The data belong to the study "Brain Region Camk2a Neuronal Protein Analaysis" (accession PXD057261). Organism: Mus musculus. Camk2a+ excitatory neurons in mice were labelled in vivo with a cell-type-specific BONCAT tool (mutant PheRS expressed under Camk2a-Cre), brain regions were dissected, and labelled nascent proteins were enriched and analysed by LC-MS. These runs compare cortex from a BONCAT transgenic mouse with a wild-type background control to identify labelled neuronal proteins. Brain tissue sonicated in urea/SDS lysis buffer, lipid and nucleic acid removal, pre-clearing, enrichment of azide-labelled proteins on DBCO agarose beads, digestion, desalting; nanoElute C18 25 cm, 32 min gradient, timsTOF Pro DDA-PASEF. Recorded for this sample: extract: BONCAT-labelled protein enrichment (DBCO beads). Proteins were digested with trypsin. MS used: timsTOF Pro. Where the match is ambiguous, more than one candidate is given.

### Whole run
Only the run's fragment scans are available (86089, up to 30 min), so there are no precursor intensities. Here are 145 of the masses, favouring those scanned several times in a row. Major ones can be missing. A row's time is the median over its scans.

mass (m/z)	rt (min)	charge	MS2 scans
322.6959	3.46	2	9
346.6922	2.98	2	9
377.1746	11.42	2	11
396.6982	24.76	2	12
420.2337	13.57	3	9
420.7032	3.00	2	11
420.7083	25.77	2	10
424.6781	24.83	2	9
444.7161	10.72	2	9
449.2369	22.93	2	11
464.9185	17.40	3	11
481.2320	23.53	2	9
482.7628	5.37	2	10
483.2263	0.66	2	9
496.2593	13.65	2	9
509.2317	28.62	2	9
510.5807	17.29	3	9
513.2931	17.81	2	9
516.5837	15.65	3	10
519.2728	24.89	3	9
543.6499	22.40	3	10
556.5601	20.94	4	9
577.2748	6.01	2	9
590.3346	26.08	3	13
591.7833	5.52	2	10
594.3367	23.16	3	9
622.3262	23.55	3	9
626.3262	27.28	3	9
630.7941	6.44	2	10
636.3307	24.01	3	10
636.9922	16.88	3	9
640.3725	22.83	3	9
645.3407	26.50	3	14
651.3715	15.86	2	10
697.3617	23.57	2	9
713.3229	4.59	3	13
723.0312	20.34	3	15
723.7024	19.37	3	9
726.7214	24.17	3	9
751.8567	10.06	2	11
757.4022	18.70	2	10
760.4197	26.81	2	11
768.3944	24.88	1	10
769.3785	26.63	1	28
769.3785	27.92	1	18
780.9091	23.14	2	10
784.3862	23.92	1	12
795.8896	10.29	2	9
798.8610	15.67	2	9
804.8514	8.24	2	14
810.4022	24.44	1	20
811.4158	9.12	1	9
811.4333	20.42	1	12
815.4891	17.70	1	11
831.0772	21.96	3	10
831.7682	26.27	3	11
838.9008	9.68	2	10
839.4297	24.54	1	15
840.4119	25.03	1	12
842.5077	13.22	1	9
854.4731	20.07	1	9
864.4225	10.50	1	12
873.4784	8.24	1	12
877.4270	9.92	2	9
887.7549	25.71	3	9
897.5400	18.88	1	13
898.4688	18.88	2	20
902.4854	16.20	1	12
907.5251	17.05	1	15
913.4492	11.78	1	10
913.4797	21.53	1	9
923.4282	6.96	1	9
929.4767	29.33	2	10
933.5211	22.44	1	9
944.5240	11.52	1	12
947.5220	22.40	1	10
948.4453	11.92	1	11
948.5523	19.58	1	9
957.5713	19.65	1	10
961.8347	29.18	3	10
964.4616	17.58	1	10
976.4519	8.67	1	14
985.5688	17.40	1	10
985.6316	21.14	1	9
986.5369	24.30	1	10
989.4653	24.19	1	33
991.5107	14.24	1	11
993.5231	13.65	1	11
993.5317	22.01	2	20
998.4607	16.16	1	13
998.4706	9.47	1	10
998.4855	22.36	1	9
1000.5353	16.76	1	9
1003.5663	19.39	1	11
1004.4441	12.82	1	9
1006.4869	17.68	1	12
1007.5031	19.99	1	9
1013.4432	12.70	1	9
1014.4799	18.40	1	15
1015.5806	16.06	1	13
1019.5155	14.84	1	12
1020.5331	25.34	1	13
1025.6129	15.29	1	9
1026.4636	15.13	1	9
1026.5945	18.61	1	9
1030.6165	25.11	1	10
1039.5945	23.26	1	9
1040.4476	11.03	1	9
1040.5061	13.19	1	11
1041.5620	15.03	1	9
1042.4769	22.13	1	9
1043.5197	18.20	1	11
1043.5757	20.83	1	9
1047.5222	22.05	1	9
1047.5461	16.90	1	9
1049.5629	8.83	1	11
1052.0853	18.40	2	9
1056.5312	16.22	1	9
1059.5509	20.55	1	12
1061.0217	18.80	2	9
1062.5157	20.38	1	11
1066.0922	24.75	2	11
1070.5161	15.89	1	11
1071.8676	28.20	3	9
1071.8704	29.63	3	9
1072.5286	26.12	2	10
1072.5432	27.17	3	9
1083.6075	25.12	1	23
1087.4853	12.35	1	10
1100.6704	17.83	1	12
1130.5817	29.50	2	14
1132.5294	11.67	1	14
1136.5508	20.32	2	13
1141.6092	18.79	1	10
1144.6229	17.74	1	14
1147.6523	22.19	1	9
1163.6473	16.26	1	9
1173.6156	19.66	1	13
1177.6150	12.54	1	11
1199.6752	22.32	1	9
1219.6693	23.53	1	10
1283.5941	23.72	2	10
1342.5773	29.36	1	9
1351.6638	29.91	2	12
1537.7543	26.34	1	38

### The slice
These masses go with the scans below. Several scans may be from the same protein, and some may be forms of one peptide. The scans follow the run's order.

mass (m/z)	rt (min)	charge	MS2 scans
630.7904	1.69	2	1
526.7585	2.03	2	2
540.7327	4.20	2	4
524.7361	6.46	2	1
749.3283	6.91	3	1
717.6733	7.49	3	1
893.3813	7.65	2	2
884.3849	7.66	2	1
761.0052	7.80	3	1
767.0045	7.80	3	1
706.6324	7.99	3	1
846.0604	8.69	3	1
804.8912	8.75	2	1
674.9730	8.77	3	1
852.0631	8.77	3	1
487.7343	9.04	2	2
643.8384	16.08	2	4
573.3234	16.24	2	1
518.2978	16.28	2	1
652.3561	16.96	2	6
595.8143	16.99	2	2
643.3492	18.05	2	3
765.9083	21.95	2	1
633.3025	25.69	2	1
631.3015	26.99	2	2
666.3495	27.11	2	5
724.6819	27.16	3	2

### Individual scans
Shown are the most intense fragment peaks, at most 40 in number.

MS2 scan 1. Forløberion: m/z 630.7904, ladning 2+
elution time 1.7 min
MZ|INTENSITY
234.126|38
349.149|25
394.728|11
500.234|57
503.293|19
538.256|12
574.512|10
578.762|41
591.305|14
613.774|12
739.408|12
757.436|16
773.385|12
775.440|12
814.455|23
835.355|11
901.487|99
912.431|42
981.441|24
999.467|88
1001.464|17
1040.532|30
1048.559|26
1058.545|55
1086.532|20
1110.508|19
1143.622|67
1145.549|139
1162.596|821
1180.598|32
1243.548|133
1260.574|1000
Labelled peaks: 503.293 y5, 912.431 y9, 999.467 y10 +S, 500.234 y10++, 349.149 b3 +NFS, 757.436 y8-H3PO4, 814.455 y9-H3PO4, 901.487 y10-H3PO4, 981.441 y10-H2O, 1048.559 y11-H3PO4, 234.126 a2, 1260.574 precursor
Peptide matches:
1. NFSGGKS[Phospho]GGNKK - medium

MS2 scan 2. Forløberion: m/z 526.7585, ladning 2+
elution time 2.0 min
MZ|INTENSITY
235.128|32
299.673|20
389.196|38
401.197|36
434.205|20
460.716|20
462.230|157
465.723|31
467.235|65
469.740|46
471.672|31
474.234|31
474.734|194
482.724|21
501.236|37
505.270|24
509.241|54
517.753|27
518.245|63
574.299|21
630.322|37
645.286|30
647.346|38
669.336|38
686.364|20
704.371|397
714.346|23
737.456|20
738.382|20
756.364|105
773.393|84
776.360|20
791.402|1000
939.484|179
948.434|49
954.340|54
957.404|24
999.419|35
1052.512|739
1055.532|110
Labelled peaks: 462.230 y5, 647.346 y7 +GK, 704.371 y8 +G, 791.402 y9 +S, 469.740 y10++ +F, 630.322 y7-NH3, 686.364 y8-H2O, 773.393 y9-H2O, 517.753 precursor-H2O++, 518.245 precursor-NH3++, 1052.512 precursor
Peptide matches:
1. NFSGGKSGGNK - high

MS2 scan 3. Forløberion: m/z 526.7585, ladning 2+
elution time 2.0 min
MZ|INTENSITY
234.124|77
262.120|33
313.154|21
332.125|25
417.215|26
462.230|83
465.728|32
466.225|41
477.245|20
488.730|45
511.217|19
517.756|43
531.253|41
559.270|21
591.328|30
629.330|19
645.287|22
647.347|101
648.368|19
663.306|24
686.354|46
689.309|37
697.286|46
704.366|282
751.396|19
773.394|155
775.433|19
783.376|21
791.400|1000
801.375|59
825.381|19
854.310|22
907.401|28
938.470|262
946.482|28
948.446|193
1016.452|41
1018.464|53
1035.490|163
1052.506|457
The same precursor as scan 2 and at about the same time. The peaks in common include that scan's y5, y7, y8 and y9.
Labelled peaks: 462.230 y5, 647.347 y7 +GK, 704.366 y8 +G, 791.400 y9 +S, 938.470 y10 +F, 262.120 b2 +NF, 629.330 y7-H2O, 686.354 y8-H2O, 773.394 y9-H2O, 332.125 b3-NH3, 234.124 a2, 517.756 precursor-H2O++, 1052.506 precursor
Peptide matches:
1. NFSGGKSGGNK - high

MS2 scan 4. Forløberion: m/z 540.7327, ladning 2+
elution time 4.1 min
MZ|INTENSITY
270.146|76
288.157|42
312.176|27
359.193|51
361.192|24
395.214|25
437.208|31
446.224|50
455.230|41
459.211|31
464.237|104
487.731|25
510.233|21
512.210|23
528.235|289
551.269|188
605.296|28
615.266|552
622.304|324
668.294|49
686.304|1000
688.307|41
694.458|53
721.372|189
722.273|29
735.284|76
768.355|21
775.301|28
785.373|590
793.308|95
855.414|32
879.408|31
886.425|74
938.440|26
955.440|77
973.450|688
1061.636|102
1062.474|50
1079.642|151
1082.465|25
Labelled peaks: 312.176 y2 +HR, 722.273 y5 +SC[Carbamidomethyl]M[Dioxidation], 793.308 y6 +A, 288.157 b3 +STV, 359.193 b4 +A, 446.224 b5 +S, 775.301 y6-H2O, 270.146 b3-H2O
Peptide matches:
1. STVASC[Carbamidomethyl]M[Dioxidation]HR - low

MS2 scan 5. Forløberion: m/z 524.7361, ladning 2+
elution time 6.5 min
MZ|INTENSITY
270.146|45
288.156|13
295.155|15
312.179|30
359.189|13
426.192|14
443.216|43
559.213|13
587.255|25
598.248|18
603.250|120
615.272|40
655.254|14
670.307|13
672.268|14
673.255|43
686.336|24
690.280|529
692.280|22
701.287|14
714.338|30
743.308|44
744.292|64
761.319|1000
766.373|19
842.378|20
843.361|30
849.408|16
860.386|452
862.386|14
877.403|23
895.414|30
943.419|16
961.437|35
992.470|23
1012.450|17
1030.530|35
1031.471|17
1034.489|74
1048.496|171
Labelled peaks: 312.179 y2 +HR, 443.216 y3 +M, 603.250 y4 +C[Carbamidomethyl], 690.280 y5 +S, 761.319 y6 +A, 860.386 y7 +V, 961.437 y8 +T, 288.156 b3 +STV, 359.189 b4 +A, 295.155 y2-NH3, 426.192 y3-NH3, 672.268 y5-H2O, 673.255 y5-NH3, 743.308 y6-H2O, 744.292 y6-NH3, 842.378 y7-H2O, 843.361 y7-NH3, 943.419 y8-H2O, 270.146 b3-H2O
Peptide matches:
1. STVASC[Carbamidomethyl]MHR - high

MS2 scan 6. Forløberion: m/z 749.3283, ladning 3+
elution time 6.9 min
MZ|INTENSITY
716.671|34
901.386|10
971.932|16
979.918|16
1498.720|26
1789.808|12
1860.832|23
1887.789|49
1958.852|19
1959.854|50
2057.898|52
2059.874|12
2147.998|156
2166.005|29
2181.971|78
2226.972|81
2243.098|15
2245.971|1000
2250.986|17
Labelled peaks: 1887.789 y14, 1958.852 y15 +A, 979.918 y15++, 2057.898 y16 +V, 1789.808 y14-H3PO4, 1860.832 y15-H3PO4, 716.671 precursor-H3PO4+++, 2245.971 precursor
Peptide matches:
1. STVAS[Phospho]C[Carbamidomethyl]M[Oxidation]HRQETVDC[Carbamidomethyl]LKK - very low
2. STVASC[Carbamidomethyl]M[Oxidation]HRQET[Phospho]VDC[Carbamidomethyl]LKK - very low
Localization is not certain.

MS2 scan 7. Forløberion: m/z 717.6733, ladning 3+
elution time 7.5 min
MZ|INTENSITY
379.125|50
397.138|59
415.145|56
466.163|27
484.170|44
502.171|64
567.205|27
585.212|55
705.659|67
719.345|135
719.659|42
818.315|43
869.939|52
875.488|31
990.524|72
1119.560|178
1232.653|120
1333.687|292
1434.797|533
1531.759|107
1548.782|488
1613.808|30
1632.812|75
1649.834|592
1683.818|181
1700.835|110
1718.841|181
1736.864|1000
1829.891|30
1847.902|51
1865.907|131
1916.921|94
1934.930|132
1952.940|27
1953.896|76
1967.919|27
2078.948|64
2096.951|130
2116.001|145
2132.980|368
Labelled peaks: 875.488 y7, 990.524 y8 +D, 1119.560 y9 +E, 1232.653 y10 +I, 1333.687 y11 +T, 1548.782 y13 +NT, 1649.834 y14 +T, 1736.864 y15 +S, 1865.907 y16 +E, 1952.940 y17 +S, 415.145 b4, 818.315 b8, 1531.759 y13-NH3, 1632.812 y14-NH3, 1718.841 y15-H2O, 1847.902 y16-H2O, 1934.930 y17-H2O, 397.138 b4-H2O, 484.170 b5-H2O, 585.212 b6-H2O
Peptide matches:
1. [Glu->pyro-Glu]-ESSESTNTTIEDEDTKVRK - medium

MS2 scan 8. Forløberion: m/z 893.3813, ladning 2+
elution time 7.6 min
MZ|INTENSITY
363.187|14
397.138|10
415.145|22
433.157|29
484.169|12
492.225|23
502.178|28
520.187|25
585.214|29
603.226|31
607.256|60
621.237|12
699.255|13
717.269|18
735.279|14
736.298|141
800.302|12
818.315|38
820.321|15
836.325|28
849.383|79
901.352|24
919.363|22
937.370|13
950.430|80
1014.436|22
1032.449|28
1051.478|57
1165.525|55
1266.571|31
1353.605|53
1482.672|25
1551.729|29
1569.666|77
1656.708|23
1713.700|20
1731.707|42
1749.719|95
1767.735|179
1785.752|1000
Labelled peaks: 363.187 y3 +DTK, 492.225 y4 +E, 607.256 y5 +D, 736.298 y6 +E, 849.383 y7 +I, 950.430 y8 +T, 1051.478 y9 +T, 1165.525 y10 +N, 1266.571 y11 +T, 1353.605 y12 +S, 1569.666 y14 +SE, 1656.708 y15 +S, 433.157 b4, 520.187 b5 +S, 621.237 b6 +T, 735.279 b7 +N, 836.325 b8 +T, 937.370 b9 +T, 415.145 b4-H2O, 502.178 b5-H2O, 603.226 b6-H2O, 717.269 b7-H2O, 818.315 b8-H2O, 919.363 b9-H2O, 1032.449 b10-H2O, 1785.752 precursor
Peptide matches:
1. ESSESTNTTIEDEDTK - high

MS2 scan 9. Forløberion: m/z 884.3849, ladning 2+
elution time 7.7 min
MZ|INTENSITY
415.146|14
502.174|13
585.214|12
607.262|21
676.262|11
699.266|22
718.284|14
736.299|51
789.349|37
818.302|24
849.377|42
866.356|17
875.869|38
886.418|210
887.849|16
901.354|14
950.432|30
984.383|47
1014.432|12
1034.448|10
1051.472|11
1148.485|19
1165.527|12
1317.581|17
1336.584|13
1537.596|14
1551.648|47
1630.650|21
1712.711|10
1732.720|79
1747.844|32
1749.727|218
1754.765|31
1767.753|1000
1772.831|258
Labelled peaks: 607.262 y5, 736.299 y6 +E, 849.377 y7 +I, 950.432 y8 +T, 1051.472 y9 +T, 1165.527 y10 +N, 1551.648 y14, 818.302 b8, 718.284 y6-H2O, 1034.448 y9-NH3, 1148.485 y10-NH3, 1317.581 y12-H2O, 415.146 b4-H2O, 502.174 b5-H2O, 585.214 b6-H2O, 699.266 b7-H2O, 901.354 b9-H2O, 1014.432 b10-H2O, 875.869 precursor-NH3++
Peptide matches:
1. ESSEST[Dehydrated]NTTIEDEDTK - low
2. ESSES[Dehydrated]TNTTIEDEDTK - very low
3. ESS[Dehydrated]ESTNTTIEDEDTK - very low
Localization is not certain.

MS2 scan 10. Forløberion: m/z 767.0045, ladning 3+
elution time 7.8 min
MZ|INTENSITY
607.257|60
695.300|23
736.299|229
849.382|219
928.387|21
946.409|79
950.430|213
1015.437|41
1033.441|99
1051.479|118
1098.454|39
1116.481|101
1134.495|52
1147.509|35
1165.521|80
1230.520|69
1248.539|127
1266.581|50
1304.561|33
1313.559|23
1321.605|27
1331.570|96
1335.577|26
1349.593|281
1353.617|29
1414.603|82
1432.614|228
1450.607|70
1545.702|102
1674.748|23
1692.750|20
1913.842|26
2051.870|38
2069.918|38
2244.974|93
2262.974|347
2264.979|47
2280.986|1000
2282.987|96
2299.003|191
Relative to scan 8, this peptide measures about 513.24 Da heavier. Shared peaks include that scan's y5, y6, y7, y8, y9, y10, y11 and y12. Shifted by that mass: that scan's b4 to 946.409 (b9 here), b5 to 1033.441 (b10 here), b6 to 1134.495 (b11 here), b7 to 1248.539 (b12 here), b8 to 1349.593 (b13 here).
Labelled peaks: 607.257 y5, 736.299 y6 +E, 849.382 y7 +I, 950.430 y8 +T, 1051.479 y9 +T, 1165.521 y10 +N, 1266.581 y11 +T, 1353.617 y12 +S, 1913.842 y17, 2069.918 y19 +GV, 946.409 b9, 1033.441 b10 +S, 1134.495 b11 +T, 1248.539 b12 +N, 1349.593 b13 +T, 1692.750 b16 +TIE, 2051.870 b19 +DED, 1147.509 y10-H2O, 1335.577 y12-H2O, 928.387 b9-H2O, 1015.437 b10-H2O, 1116.481 b11-H2O, 1230.520 b12-H2O, 1331.570 b13-H2O, 1432.614 b14-H2O, 1545.702 b15-H2O, 1674.748 b16-H2O, 2299.003 precursor
Peptide matches:
1. NDGVKESSESTNTTIEDEDTK - high

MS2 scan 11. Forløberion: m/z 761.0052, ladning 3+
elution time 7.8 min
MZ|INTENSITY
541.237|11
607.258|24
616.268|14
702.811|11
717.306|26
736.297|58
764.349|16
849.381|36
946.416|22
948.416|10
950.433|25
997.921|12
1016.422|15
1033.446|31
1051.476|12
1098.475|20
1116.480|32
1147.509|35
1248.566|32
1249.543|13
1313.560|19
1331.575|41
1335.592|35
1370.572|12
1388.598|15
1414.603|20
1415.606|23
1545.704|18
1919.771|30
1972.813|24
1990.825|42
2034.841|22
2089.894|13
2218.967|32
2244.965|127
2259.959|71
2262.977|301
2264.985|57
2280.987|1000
Labelled peaks: 607.258 y5, 736.297 y6 +E, 849.381 y7 +I, 950.433 y8 +T, 1051.476 y9 +T, 1248.566 y11 +T[Dehydrated]N, 1335.592 y12 +S, 948.416 y17++, 946.416 b9, 1033.446 b10 +S, 1116.480 b11 +T[Dehydrated], 1331.575 b13 +NT, 1545.704 b15 +TI, 1147.509 y10-H2O, 616.268 y11-NH3++, 1016.422 b10-NH3, 1098.475 b11-H2O, 1313.560 b13-H2O, 1414.603 b14-H2O, 1415.606 b14-NH3, 764.349 b15-H2O++, 2280.987 precursor
Peptide matches:
1. NDGVKESSEST[Dehydrated]NTTIEDEDTK - very low

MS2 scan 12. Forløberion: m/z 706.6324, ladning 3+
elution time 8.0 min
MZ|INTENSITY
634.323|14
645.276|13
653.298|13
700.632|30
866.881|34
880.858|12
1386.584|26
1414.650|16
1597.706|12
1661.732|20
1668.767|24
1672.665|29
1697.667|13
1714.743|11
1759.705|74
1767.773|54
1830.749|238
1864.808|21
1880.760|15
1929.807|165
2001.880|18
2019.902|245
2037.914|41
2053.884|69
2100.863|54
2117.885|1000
Labelled peaks: 634.323 y5, 1672.665 y12, 1759.705 y13 +S, 1830.749 y14 +A, 1929.807 y15 +V, 1414.650 y11-H3PO4, 1661.732 y13-H3PO4, 866.881 y14-H3PO4++, 1386.584 b12-H3PO4, 880.858 b15-H3PO4++, 700.632 precursor-H2O+++, 2117.885 precursor
Peptide matches:
1. STVASC[Carbamidomethyl]M[Oxidation]HRQET[Phospho]VDC[Carbamidomethyl]LK - low
2. STVAS[Phospho]C[Carbamidomethyl]M[Oxidation]HRQETVDC[Carbamidomethyl]LK - very low
3. STVASC[Carbamidomethyl]MH[Oxidation]RQET[Phospho]VDC[Carbamidomethyl]LK - very low
Localization is not certain.

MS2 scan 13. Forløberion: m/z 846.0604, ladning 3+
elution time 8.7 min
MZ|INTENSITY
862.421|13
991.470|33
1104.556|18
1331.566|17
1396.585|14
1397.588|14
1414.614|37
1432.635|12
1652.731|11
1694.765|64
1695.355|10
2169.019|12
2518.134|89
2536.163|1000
Labelled peaks: no ion series assigned
Peptide matches: unidentified

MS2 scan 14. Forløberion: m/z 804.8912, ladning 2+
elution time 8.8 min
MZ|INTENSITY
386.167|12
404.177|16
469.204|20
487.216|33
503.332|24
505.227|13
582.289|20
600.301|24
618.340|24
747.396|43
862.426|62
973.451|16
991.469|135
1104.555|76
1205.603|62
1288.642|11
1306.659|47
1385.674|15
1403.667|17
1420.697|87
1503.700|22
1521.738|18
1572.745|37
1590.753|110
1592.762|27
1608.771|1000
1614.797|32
Labelled peaks: 503.332 y4, 747.396 y6 +ED, 862.426 y7 +D, 991.469 y8 +E, 1104.555 y9 +I, 1205.603 y10 +T, 1306.659 y11 +T, 1420.697 y12 +N, 1521.738 y13 +T, 404.177 b4, 505.227 b5 +T, 973.451 y8-H2O, 1288.642 y11-H2O, 1403.667 y12-NH3, 386.167 b4-H2O, 487.216 b5-H2O, 600.301 b6-H2O, 1608.771 precursor
Peptide matches:
1. STNTTIEDEDTKVR - high

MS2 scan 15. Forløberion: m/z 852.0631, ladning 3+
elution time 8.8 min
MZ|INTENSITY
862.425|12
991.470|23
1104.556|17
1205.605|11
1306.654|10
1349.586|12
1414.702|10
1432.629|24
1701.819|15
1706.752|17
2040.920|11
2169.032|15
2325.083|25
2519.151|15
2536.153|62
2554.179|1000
Against scan 10, the neutral mass is about 255.18 Da heavier. Shared peaks include scan 10's b13. Moved by the same mass: scan 10's y5 to 862.425 (y7 here), y6 to 991.470 (y8 here), y7 to 1104.556 (y9 here), y8 to 1205.605 (y10 here), y9 to 1306.654 (y11 here).
Labelled peaks: 862.425 y7, 991.470 y8 +E, 1104.556 y9 +I, 1205.605 y10 +T, 1306.654 y11 +T, 2040.920 y18, 2169.032 y19 +K, 1349.586 b13, 1432.629 b14-H2O, 2554.179 precursor
Peptide matches:
1. NDGVKESSESTNTTIEDEDTKVR - fairly high

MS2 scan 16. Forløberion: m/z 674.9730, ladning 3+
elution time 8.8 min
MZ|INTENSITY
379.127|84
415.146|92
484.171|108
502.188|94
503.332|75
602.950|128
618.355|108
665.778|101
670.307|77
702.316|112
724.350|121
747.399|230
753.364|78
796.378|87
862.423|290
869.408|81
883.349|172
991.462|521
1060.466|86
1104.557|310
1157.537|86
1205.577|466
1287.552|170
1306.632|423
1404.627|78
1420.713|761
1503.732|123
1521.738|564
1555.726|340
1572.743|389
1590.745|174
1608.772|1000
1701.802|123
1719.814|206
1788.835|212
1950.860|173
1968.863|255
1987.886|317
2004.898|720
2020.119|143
Against scan 14, this peptide measures about 414.13 Da heavier. Recurring here: that scan's y6, y7, y8, y9, y10, y11, y12 and y13.
Labelled peaks: 503.332 y4, 618.355 y5 +D, 747.399 y6 +E, 862.423 y7 +D, 991.462 y8 +E, 1104.557 y9 +I, 1205.577 y10 +T, 1306.632 y11 +T, 1420.713 y12 +N, 1521.738 y13 +T, 1608.772 y14 +S, 869.408 y15++ +E, 415.146 b4, 502.188 b5 +S, 1503.732 y13-H2O, 1590.745 y14-H2O, 796.378 y14-NH3++, 1719.814 y15-H2O, 484.171 b5-H2O
Peptide matches:
1. [Glu->pyro-Glu]-ESSESTNTTIEDEDTKVR - medium

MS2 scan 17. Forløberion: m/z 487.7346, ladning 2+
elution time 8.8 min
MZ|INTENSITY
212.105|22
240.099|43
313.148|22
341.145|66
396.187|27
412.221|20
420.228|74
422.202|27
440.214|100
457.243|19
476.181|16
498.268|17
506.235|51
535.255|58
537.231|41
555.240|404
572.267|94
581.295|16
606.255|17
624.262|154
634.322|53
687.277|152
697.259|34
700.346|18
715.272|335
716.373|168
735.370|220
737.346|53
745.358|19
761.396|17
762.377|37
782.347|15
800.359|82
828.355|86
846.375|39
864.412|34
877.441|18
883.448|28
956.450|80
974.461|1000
Labelled peaks: 420.228 y3 +C[Carbamidomethyl]LK, 535.255 y4 +D, 634.322 y5 +V, 735.370 y6 +T, 240.099 b2 +QE[Dehydrated], 341.145 b3 +T, 440.214 b4 +V, 555.240 b5 +D, 715.272 b6 +C[Carbamidomethyl], 828.355 b7 +L, 422.202 b4-H2O, 537.231 b5-H2O, 697.259 b6-H2O, 212.105 a2, 313.148 a3, 412.221 a4, 687.277 a6, 800.359 a7, 974.461 precursor, 476.181 int. TVDC[Carbamidomethyl]
Peptide matches:
1. QE[Dehydrated]TVDC[Carbamidomethyl]LK - medium

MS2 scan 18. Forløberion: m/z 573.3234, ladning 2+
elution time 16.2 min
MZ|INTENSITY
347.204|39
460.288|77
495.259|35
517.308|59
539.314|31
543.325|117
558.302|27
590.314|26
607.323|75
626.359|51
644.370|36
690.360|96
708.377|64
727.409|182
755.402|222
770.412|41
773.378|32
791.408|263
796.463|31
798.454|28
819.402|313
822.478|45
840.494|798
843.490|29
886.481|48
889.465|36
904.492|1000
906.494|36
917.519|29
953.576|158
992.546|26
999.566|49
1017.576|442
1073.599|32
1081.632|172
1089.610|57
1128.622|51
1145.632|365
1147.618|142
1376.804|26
Labelled peaks: 347.204 y3 +ATR, 460.288 y4 +L, 607.323 y5 +M[Oxidation], 708.377 y6 +T, 791.408 y7 +T[Dehydrated], 904.492 y8 +L, 1017.576 y9 +I, 539.314 b6, 543.325 y5-CH4SO, 644.370 y6-CH4SO, 690.360 y6-H2O, 727.409 y7-CH4SO, 840.494 y8-CH4SO, 886.481 y8-H2O, 953.576 y9-CH4SO, 999.566 y9-H2O, 1145.632 precursor
Peptide matches:
1. GAILT[Dehydrated]TM[Oxidation]LATR - low
2. GAILTT[Dehydrated]M[Oxidation]LATR - very low
Localization is not certain.

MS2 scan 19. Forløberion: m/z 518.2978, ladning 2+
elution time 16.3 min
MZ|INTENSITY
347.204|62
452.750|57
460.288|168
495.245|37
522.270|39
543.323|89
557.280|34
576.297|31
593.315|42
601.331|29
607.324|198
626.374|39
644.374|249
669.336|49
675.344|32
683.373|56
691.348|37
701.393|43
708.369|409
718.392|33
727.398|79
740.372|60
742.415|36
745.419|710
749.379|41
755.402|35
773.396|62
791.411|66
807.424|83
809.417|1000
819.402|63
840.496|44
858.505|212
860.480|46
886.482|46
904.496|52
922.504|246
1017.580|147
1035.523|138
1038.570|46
Labelled peaks: 347.204 y3 +ATR, 460.288 y4 +L, 607.324 y5 +M[Oxidation], 708.369 y6 +T, 809.417 y7 +T, 922.504 y8 +L, 543.323 y5-CH4SO, 644.374 y6-CH4SO, 691.348 y6-NH3, 745.419 y7-CH4SO, 791.411 y7-H2O, 858.505 y8-CH4SO, 904.496 y8-H2O, 452.750 y8-H2O++, 742.415 b7-H2O
Peptide matches:
1. ILTTM[Oxidation]LATR - high

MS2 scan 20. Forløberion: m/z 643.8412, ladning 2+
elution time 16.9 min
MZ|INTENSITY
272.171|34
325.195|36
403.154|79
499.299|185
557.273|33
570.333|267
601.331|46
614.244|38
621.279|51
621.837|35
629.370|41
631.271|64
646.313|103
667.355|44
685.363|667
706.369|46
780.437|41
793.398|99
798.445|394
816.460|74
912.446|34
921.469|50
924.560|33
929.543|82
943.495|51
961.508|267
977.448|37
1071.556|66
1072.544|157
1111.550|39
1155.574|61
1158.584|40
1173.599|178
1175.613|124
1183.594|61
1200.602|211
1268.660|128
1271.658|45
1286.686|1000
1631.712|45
Labelled peaks: 272.171 y2 +PR, 499.299 y5 +GGI, 570.333 y6 +A, 685.363 y7 +D, 798.445 y8 +L, 961.508 y9 +Y, 1072.544 y10 +Q[Ammonia-loss], 1173.599 y11 +T, 667.355 y7-H2O, 780.437 y8-H2O, 943.495 y9-H2O, 1155.574 y11-H2O
Peptide matches:
1. ITQ[Ammonia-loss]YLDAGGIPR - medium

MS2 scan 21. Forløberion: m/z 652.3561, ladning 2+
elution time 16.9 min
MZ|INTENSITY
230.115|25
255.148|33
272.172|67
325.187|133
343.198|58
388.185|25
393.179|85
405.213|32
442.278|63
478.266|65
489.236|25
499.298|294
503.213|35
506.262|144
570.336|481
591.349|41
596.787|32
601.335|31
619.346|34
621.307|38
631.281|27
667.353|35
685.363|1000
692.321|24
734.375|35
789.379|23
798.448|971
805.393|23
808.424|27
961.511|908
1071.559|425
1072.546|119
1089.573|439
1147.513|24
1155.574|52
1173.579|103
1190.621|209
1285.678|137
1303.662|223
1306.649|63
Labelled peaks: 272.172 y2 +PR, 442.278 y4 +GI, 499.298 y5 +G, 570.336 y6 +A, 685.363 y7 +D, 798.448 y8 +L, 961.511 y9 +Y, 1089.573 y10 +Q, 1190.621 y11 +T, 343.198 b3 +ITQ, 506.262 b4 +Y, 619.346 b5 +L, 734.375 b6 +D, 255.148 y2-NH3, 667.353 y7-H2O, 1071.559 y10-H2O, 1072.546 y10-NH3, 325.187 b3-H2O, 489.236 b4-NH3, 601.335 b5-H2O, 478.266 a4, 591.349 a5, 230.115 int. TQ, 393.179 int. TQY, 405.213 int. QYL
Peptide matches:
1. ITQYLDAGGIPR - high

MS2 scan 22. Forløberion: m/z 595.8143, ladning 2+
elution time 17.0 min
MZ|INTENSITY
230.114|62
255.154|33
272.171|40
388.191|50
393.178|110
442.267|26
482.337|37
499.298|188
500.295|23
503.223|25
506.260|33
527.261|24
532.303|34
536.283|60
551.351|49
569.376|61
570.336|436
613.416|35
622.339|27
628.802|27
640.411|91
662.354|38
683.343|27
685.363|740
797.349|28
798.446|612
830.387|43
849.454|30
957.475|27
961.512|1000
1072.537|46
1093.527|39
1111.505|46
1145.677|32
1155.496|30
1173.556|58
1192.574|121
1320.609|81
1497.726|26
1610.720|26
Relative to scan 21, the neutral mass is about 113.08 Da lighter. Recurring here: scan 21's y2, y5, y6, y7, y8 and y9. Moved by the same mass: that scan's b3 to 230.114 (b2 here), b4 to 393.178 (b3 here), b5 to 506.260 (b4 here).
Labelled peaks: 272.171 y2 +PR, 499.298 y5 +GGI, 570.336 y6 +A, 685.363 y7 +D, 798.446 y8 +L, 961.512 y9 +Y, 230.114 b2 +TQ, 393.178 b3 +Y, 506.260 b4 +L, 1072.537 y10-NH3, 536.283 y10-H2O++
Peptide matches:
1. TQYLDAGGIPR - high

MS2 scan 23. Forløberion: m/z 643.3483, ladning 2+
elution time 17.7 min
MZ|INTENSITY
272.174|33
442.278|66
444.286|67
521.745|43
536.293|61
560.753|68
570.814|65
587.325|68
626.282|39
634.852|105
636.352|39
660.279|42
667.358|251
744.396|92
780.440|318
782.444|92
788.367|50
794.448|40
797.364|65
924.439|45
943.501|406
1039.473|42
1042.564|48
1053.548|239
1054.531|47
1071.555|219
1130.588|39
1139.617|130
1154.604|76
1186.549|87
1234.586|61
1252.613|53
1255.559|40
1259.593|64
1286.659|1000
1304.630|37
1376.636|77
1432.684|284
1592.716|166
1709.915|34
Compared with scan 21, the neutral mass is about 18.02 Da lighter. Recurring here: scan 21's y2 and y4. Moved by the same mass: scan 21's y7 to 667.358, y8 to 780.440, y9 to 943.501, y10 to 1071.555.
Labelled peaks: 272.174 y2 +PR, 442.278 y4 +GI, 667.358 y7 +D[Dehydrated]AG, 780.440 y8 +L, 943.501 y9 +Y, 1071.555 y10 +Q, 536.293 y10++, 1053.548 y10-H2O, 1054.531 y10-NH3, 1154.604 y11-H2O
Peptide matches:
1. ITQYLD[Dehydrated]AGGIPR - fairly high

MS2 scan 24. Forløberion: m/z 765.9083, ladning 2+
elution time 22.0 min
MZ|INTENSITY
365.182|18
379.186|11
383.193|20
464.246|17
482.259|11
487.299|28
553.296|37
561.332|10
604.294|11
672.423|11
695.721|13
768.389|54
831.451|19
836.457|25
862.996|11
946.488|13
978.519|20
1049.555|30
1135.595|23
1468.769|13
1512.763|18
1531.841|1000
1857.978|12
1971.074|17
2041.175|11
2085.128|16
Labelled peaks: 487.299 y4, 831.451 y7 +C[Carbamidomethyl]AL, 978.519 y8 +F, 1049.555 y9 +A, 383.193 b4, 482.259 b5 +V, 553.296 b6 +A, 365.182 b4-H2O, 464.246 b5-H2O
Peptide matches:
1. [Gln->pyro-Glu]-QAVTVAFC[Carbamidomethyl]ALPSRK - fairly high

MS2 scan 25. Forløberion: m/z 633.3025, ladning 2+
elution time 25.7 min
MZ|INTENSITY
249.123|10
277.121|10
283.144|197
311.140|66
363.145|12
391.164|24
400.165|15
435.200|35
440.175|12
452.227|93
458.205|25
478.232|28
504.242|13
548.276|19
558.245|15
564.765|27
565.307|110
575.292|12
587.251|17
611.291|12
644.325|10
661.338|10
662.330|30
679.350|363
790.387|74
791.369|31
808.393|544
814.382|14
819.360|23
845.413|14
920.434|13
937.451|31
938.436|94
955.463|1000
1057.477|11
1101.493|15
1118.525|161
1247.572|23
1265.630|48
Labelled peaks: 452.227 y3 +W[Trp->Kynurenin]SR, 565.307 y4 +L, 679.350 y5 +N, 808.393 y6 +E, 955.463 y7 +F, 478.232 y7++, 1118.525 y8 +Y, 311.140 b2 +FY, 458.205 b3 +F, 587.251 b4 +E, 814.382 b6 +NL, 435.200 y3-NH3, 548.276 y4-NH3, 661.338 y5-H2O, 662.330 y5-NH3, 790.387 y6-H2O, 791.369 y6-NH3, 937.451 y7-H2O, 938.436 y7-NH3, 1101.493 y8-NH3, 283.144 a2, 391.164 int. FEN, 504.242 int. FENL
Peptide matches:
1. FYFENLW[Trp->Kynurenin]SR - medium

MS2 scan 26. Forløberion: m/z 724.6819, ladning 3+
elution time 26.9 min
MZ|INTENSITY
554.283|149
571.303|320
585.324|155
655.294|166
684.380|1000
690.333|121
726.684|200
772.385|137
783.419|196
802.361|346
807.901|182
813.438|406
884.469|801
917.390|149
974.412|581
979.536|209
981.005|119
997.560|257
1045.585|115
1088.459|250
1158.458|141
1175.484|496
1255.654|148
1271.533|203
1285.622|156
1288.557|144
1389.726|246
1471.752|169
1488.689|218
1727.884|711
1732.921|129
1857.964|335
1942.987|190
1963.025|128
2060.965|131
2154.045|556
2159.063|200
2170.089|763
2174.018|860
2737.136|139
Labelled peaks: 655.294 y5, 802.361 y6 +F, 917.390 y7 +D, 974.412 y8 +G, 1088.459 y9 +N, 1175.484 y10 +S, 1288.557 y11 +I, 571.303 b5, 813.438 b7 +IE, 884.469 b8 +A, 997.560 b9 +I, 1255.654 b12 +SNG, 1158.458 y10-NH3, 1271.533 y11-NH3, 554.283 b5-NH3, 979.536 b9-H2O
Peptide matches:
1. VTEQLIEAISNGDFESYT[Formyl]K - low
2. VTEQLIEAISNGDFES[Formyl]YTK - low
Localization is not certain.

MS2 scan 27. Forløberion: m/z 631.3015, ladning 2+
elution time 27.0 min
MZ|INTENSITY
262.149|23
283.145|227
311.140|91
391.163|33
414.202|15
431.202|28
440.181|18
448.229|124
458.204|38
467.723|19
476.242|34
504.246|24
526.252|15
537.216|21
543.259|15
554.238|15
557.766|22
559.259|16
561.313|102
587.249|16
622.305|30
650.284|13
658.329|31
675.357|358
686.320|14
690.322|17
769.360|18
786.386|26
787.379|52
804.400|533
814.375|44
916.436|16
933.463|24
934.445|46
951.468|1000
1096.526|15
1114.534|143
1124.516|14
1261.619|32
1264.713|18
Labelled peaks: 262.149 y2 +SR, 448.229 y3 +W, 561.313 y4 +L, 675.357 y5 +N, 804.400 y6 +E, 951.468 y7 +F, 476.242 y7++, 1114.534 y8 +Y, 557.766 y8++, 311.140 b2 +FY, 458.204 b3 +F, 587.249 b4 +E, 814.375 b6 +NL, 431.202 y3-NH3, 658.329 y5-NH3, 786.386 y6-H2O, 787.379 y6-NH3, 933.463 y7-H2O, 934.445 y7-NH3, 467.723 y7-NH3++, 1096.526 y8-H2O, 283.145 a2, 622.305 precursor-H2O++, 391.163 int. FEN, 440.181 int. YFE, 504.246 int. FENL, 543.259 int. ENLW
Peptide matches:
1. FYFENLWSR - high

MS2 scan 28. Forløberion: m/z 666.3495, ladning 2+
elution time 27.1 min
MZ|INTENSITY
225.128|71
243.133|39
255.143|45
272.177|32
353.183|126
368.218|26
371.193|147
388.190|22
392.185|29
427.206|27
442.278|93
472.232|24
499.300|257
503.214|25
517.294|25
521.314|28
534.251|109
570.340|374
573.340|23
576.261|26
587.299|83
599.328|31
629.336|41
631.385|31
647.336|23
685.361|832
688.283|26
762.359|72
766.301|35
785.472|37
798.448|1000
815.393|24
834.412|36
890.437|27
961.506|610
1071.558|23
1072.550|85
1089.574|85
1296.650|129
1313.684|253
Relative to scan 21, this peptide measures about 27.99 Da heavier. The peaks in common include that scan's y2, y4, y5, y6, y7, y8, y9 and y10. Shifted by that mass: that scan's b3 to 371.193, b4 to 534.251, b5 to 647.336, b6 to 762.359.
Labelled peaks: 272.177 y2 +PR, 442.278 y4 +GI, 499.300 y5 +G, 570.340 y6 +A, 685.361 y7 +D, 798.448 y8 +L, 961.506 y9 +Y, 1089.574 y10 +Q, 243.133 b2 +[Formyl]-IT, 371.193 b3 +Q, 534.251 b4 +Y, 647.336 b5 +L, 762.359 b6 +D, 890.437 b8 +AG, 255.143 y2-NH3, 1071.558 y10-H2O, 1072.550 y10-NH3, 587.299 y11-NH3++, 353.183 b3-H2O, 629.336 b5-H2O, 815.393 b7-H2O, 392.185 int. YLD
Peptide matches:
1. [Formyl]-ITQYLDAGGIPR - medium
2. IT[Formyl]QYLDAGGIPR - very low
Localization is not certain.

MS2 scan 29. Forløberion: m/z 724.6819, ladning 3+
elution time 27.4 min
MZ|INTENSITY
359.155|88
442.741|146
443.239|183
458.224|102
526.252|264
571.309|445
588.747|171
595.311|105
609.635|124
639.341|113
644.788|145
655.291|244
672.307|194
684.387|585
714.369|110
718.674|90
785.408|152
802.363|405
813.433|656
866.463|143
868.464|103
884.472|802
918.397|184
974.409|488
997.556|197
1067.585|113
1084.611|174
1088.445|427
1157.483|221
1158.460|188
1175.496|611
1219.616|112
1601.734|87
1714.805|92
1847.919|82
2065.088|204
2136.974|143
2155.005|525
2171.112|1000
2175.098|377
Labelled peaks: 526.252 y4, 655.291 y5 +E, 802.363 y6 +F, 974.409 y8 +GD, 1088.445 y9 +N, 1175.496 y10 +S, 644.788 y11++ +I, 1601.734 y14 +IEA, 1714.805 y15 +L, 458.224 b4, 571.309 b5 +L, 684.387 b6 +I, 813.433 b7 +E, 884.472 b8 +A, 997.556 b9 +I, 1157.483 y10-H2O, 1158.460 y10-NH3, 866.463 b8-H2O, 718.674 precursor-H2O+++, 359.155 int. TEQ
Peptide matches:
1. VTEQLIEAISNGDFESYT[Formyl]K - low
2. VTEQLIEAISNGDFES[Formyl]YTK - low
Localization is not certain.

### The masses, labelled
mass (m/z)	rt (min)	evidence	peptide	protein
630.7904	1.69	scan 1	NFSGGKS[Phospho]GGNKK (uncertain)	Camk2a, if the peptide is right
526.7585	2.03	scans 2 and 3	NFSGGKSGGNK	Camk2a
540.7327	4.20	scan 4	STVASC[Carbamidomethyl]M[Dioxidation]HR (only a guess)	Camk2a, if the peptide is right
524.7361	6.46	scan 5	STVASC[Carbamidomethyl]MHR	Camk2a
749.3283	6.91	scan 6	STVAS[Phospho]C[Carbamidomethyl]M[Oxidation]HRQETVDC[Carbamidomethyl]LKK (only a guess)	Camk2a, if the peptide is right
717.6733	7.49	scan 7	[Glu->pyro-Glu]-ESSESTNTTIEDEDTKVRK (uncertain)	Camk2a, if the peptide is right
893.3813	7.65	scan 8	ESSESTNTTIEDEDTK	Camk2a
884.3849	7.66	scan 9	ESSEST[Dehydrated]NTTIEDEDTK (only a guess)	Camk2a, if the peptide is right
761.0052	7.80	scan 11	NDGVKESSEST[Dehydrated]NTTIEDEDTK (only a guess)	Camk2a, if the peptide is right
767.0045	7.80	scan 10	NDGVKESSESTNTTIEDEDTK	Camk2a
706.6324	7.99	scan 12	STVASC[Carbamidomethyl]M[Oxidation]HRQET[Phospho]VDC[Carbamidomethyl]LK (site uncertain)	Camk2a
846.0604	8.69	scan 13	unlabelled	-
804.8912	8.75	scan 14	STNTTIEDEDTKVR	Camk2a
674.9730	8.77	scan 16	[Glu->pyro-Glu]-ESSESTNTTIEDEDTKVR (uncertain)	Camk2a, if the peptide is right
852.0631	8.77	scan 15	NDGVKESSESTNTTIEDEDTKVR	Camk2a
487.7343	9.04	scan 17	QE[Dehydrated]TVDC[Carbamidomethyl]LK (uncertain)	Camk2a (or a close relative), if the peptide is right
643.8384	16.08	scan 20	ITQ[Ammonia-loss]YLDAGGIPR (uncertain)	Camk2a, if the peptide is right
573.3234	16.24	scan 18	GAILT[Dehydrated]TM[Oxidation]LATR (site uncertain)	Camk2a (or a close relative)
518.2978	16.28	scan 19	ILTTM[Oxidation]LATR	Camk2a (or a close relative)
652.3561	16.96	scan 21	ITQYLDAGGIPR	Camk2a
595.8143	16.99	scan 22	TQYLDAGGIPR	Camk2a
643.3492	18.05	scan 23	ITQYLD[Dehydrated]AGGIPR	Camk2a
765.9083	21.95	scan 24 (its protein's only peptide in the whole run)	[Gln->pyro-Glu]-QAVTVAFC[Carbamidomethyl]ALPSRK	Cptp (rests on one peptide)
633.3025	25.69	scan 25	FYFENLW[Trp->Kynurenin]SR (uncertain)	Camk2a, if the peptide is right
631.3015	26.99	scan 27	FYFENLWSR	Camk2a
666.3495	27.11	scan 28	[Formyl]-ITQYLDAGGIPR (site uncertain)	Camk2a
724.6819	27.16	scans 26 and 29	VTEQLIEAISNGDFESYT[Formyl]K (site uncertain)	Camk2a

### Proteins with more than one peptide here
- Scans 2, 3, 5, 8, 10, 12, 14, 15, 18, 19, 21, 22, 23, 26, 27, 28 and 29: 13 peptides of Calcium/calmodulin-dependent protein kinase type II subunit alpha (Camk2a, P11798). These scans cover residues 275-291, 301-322, 324-346, 353-371, 397-405 and 434-445 of its 478 residues. 2 of the peptides could also come from a close relative. Scans 1, 4, 6, 7, 9, 11, 16, 17, 20 and 25 may belong here too.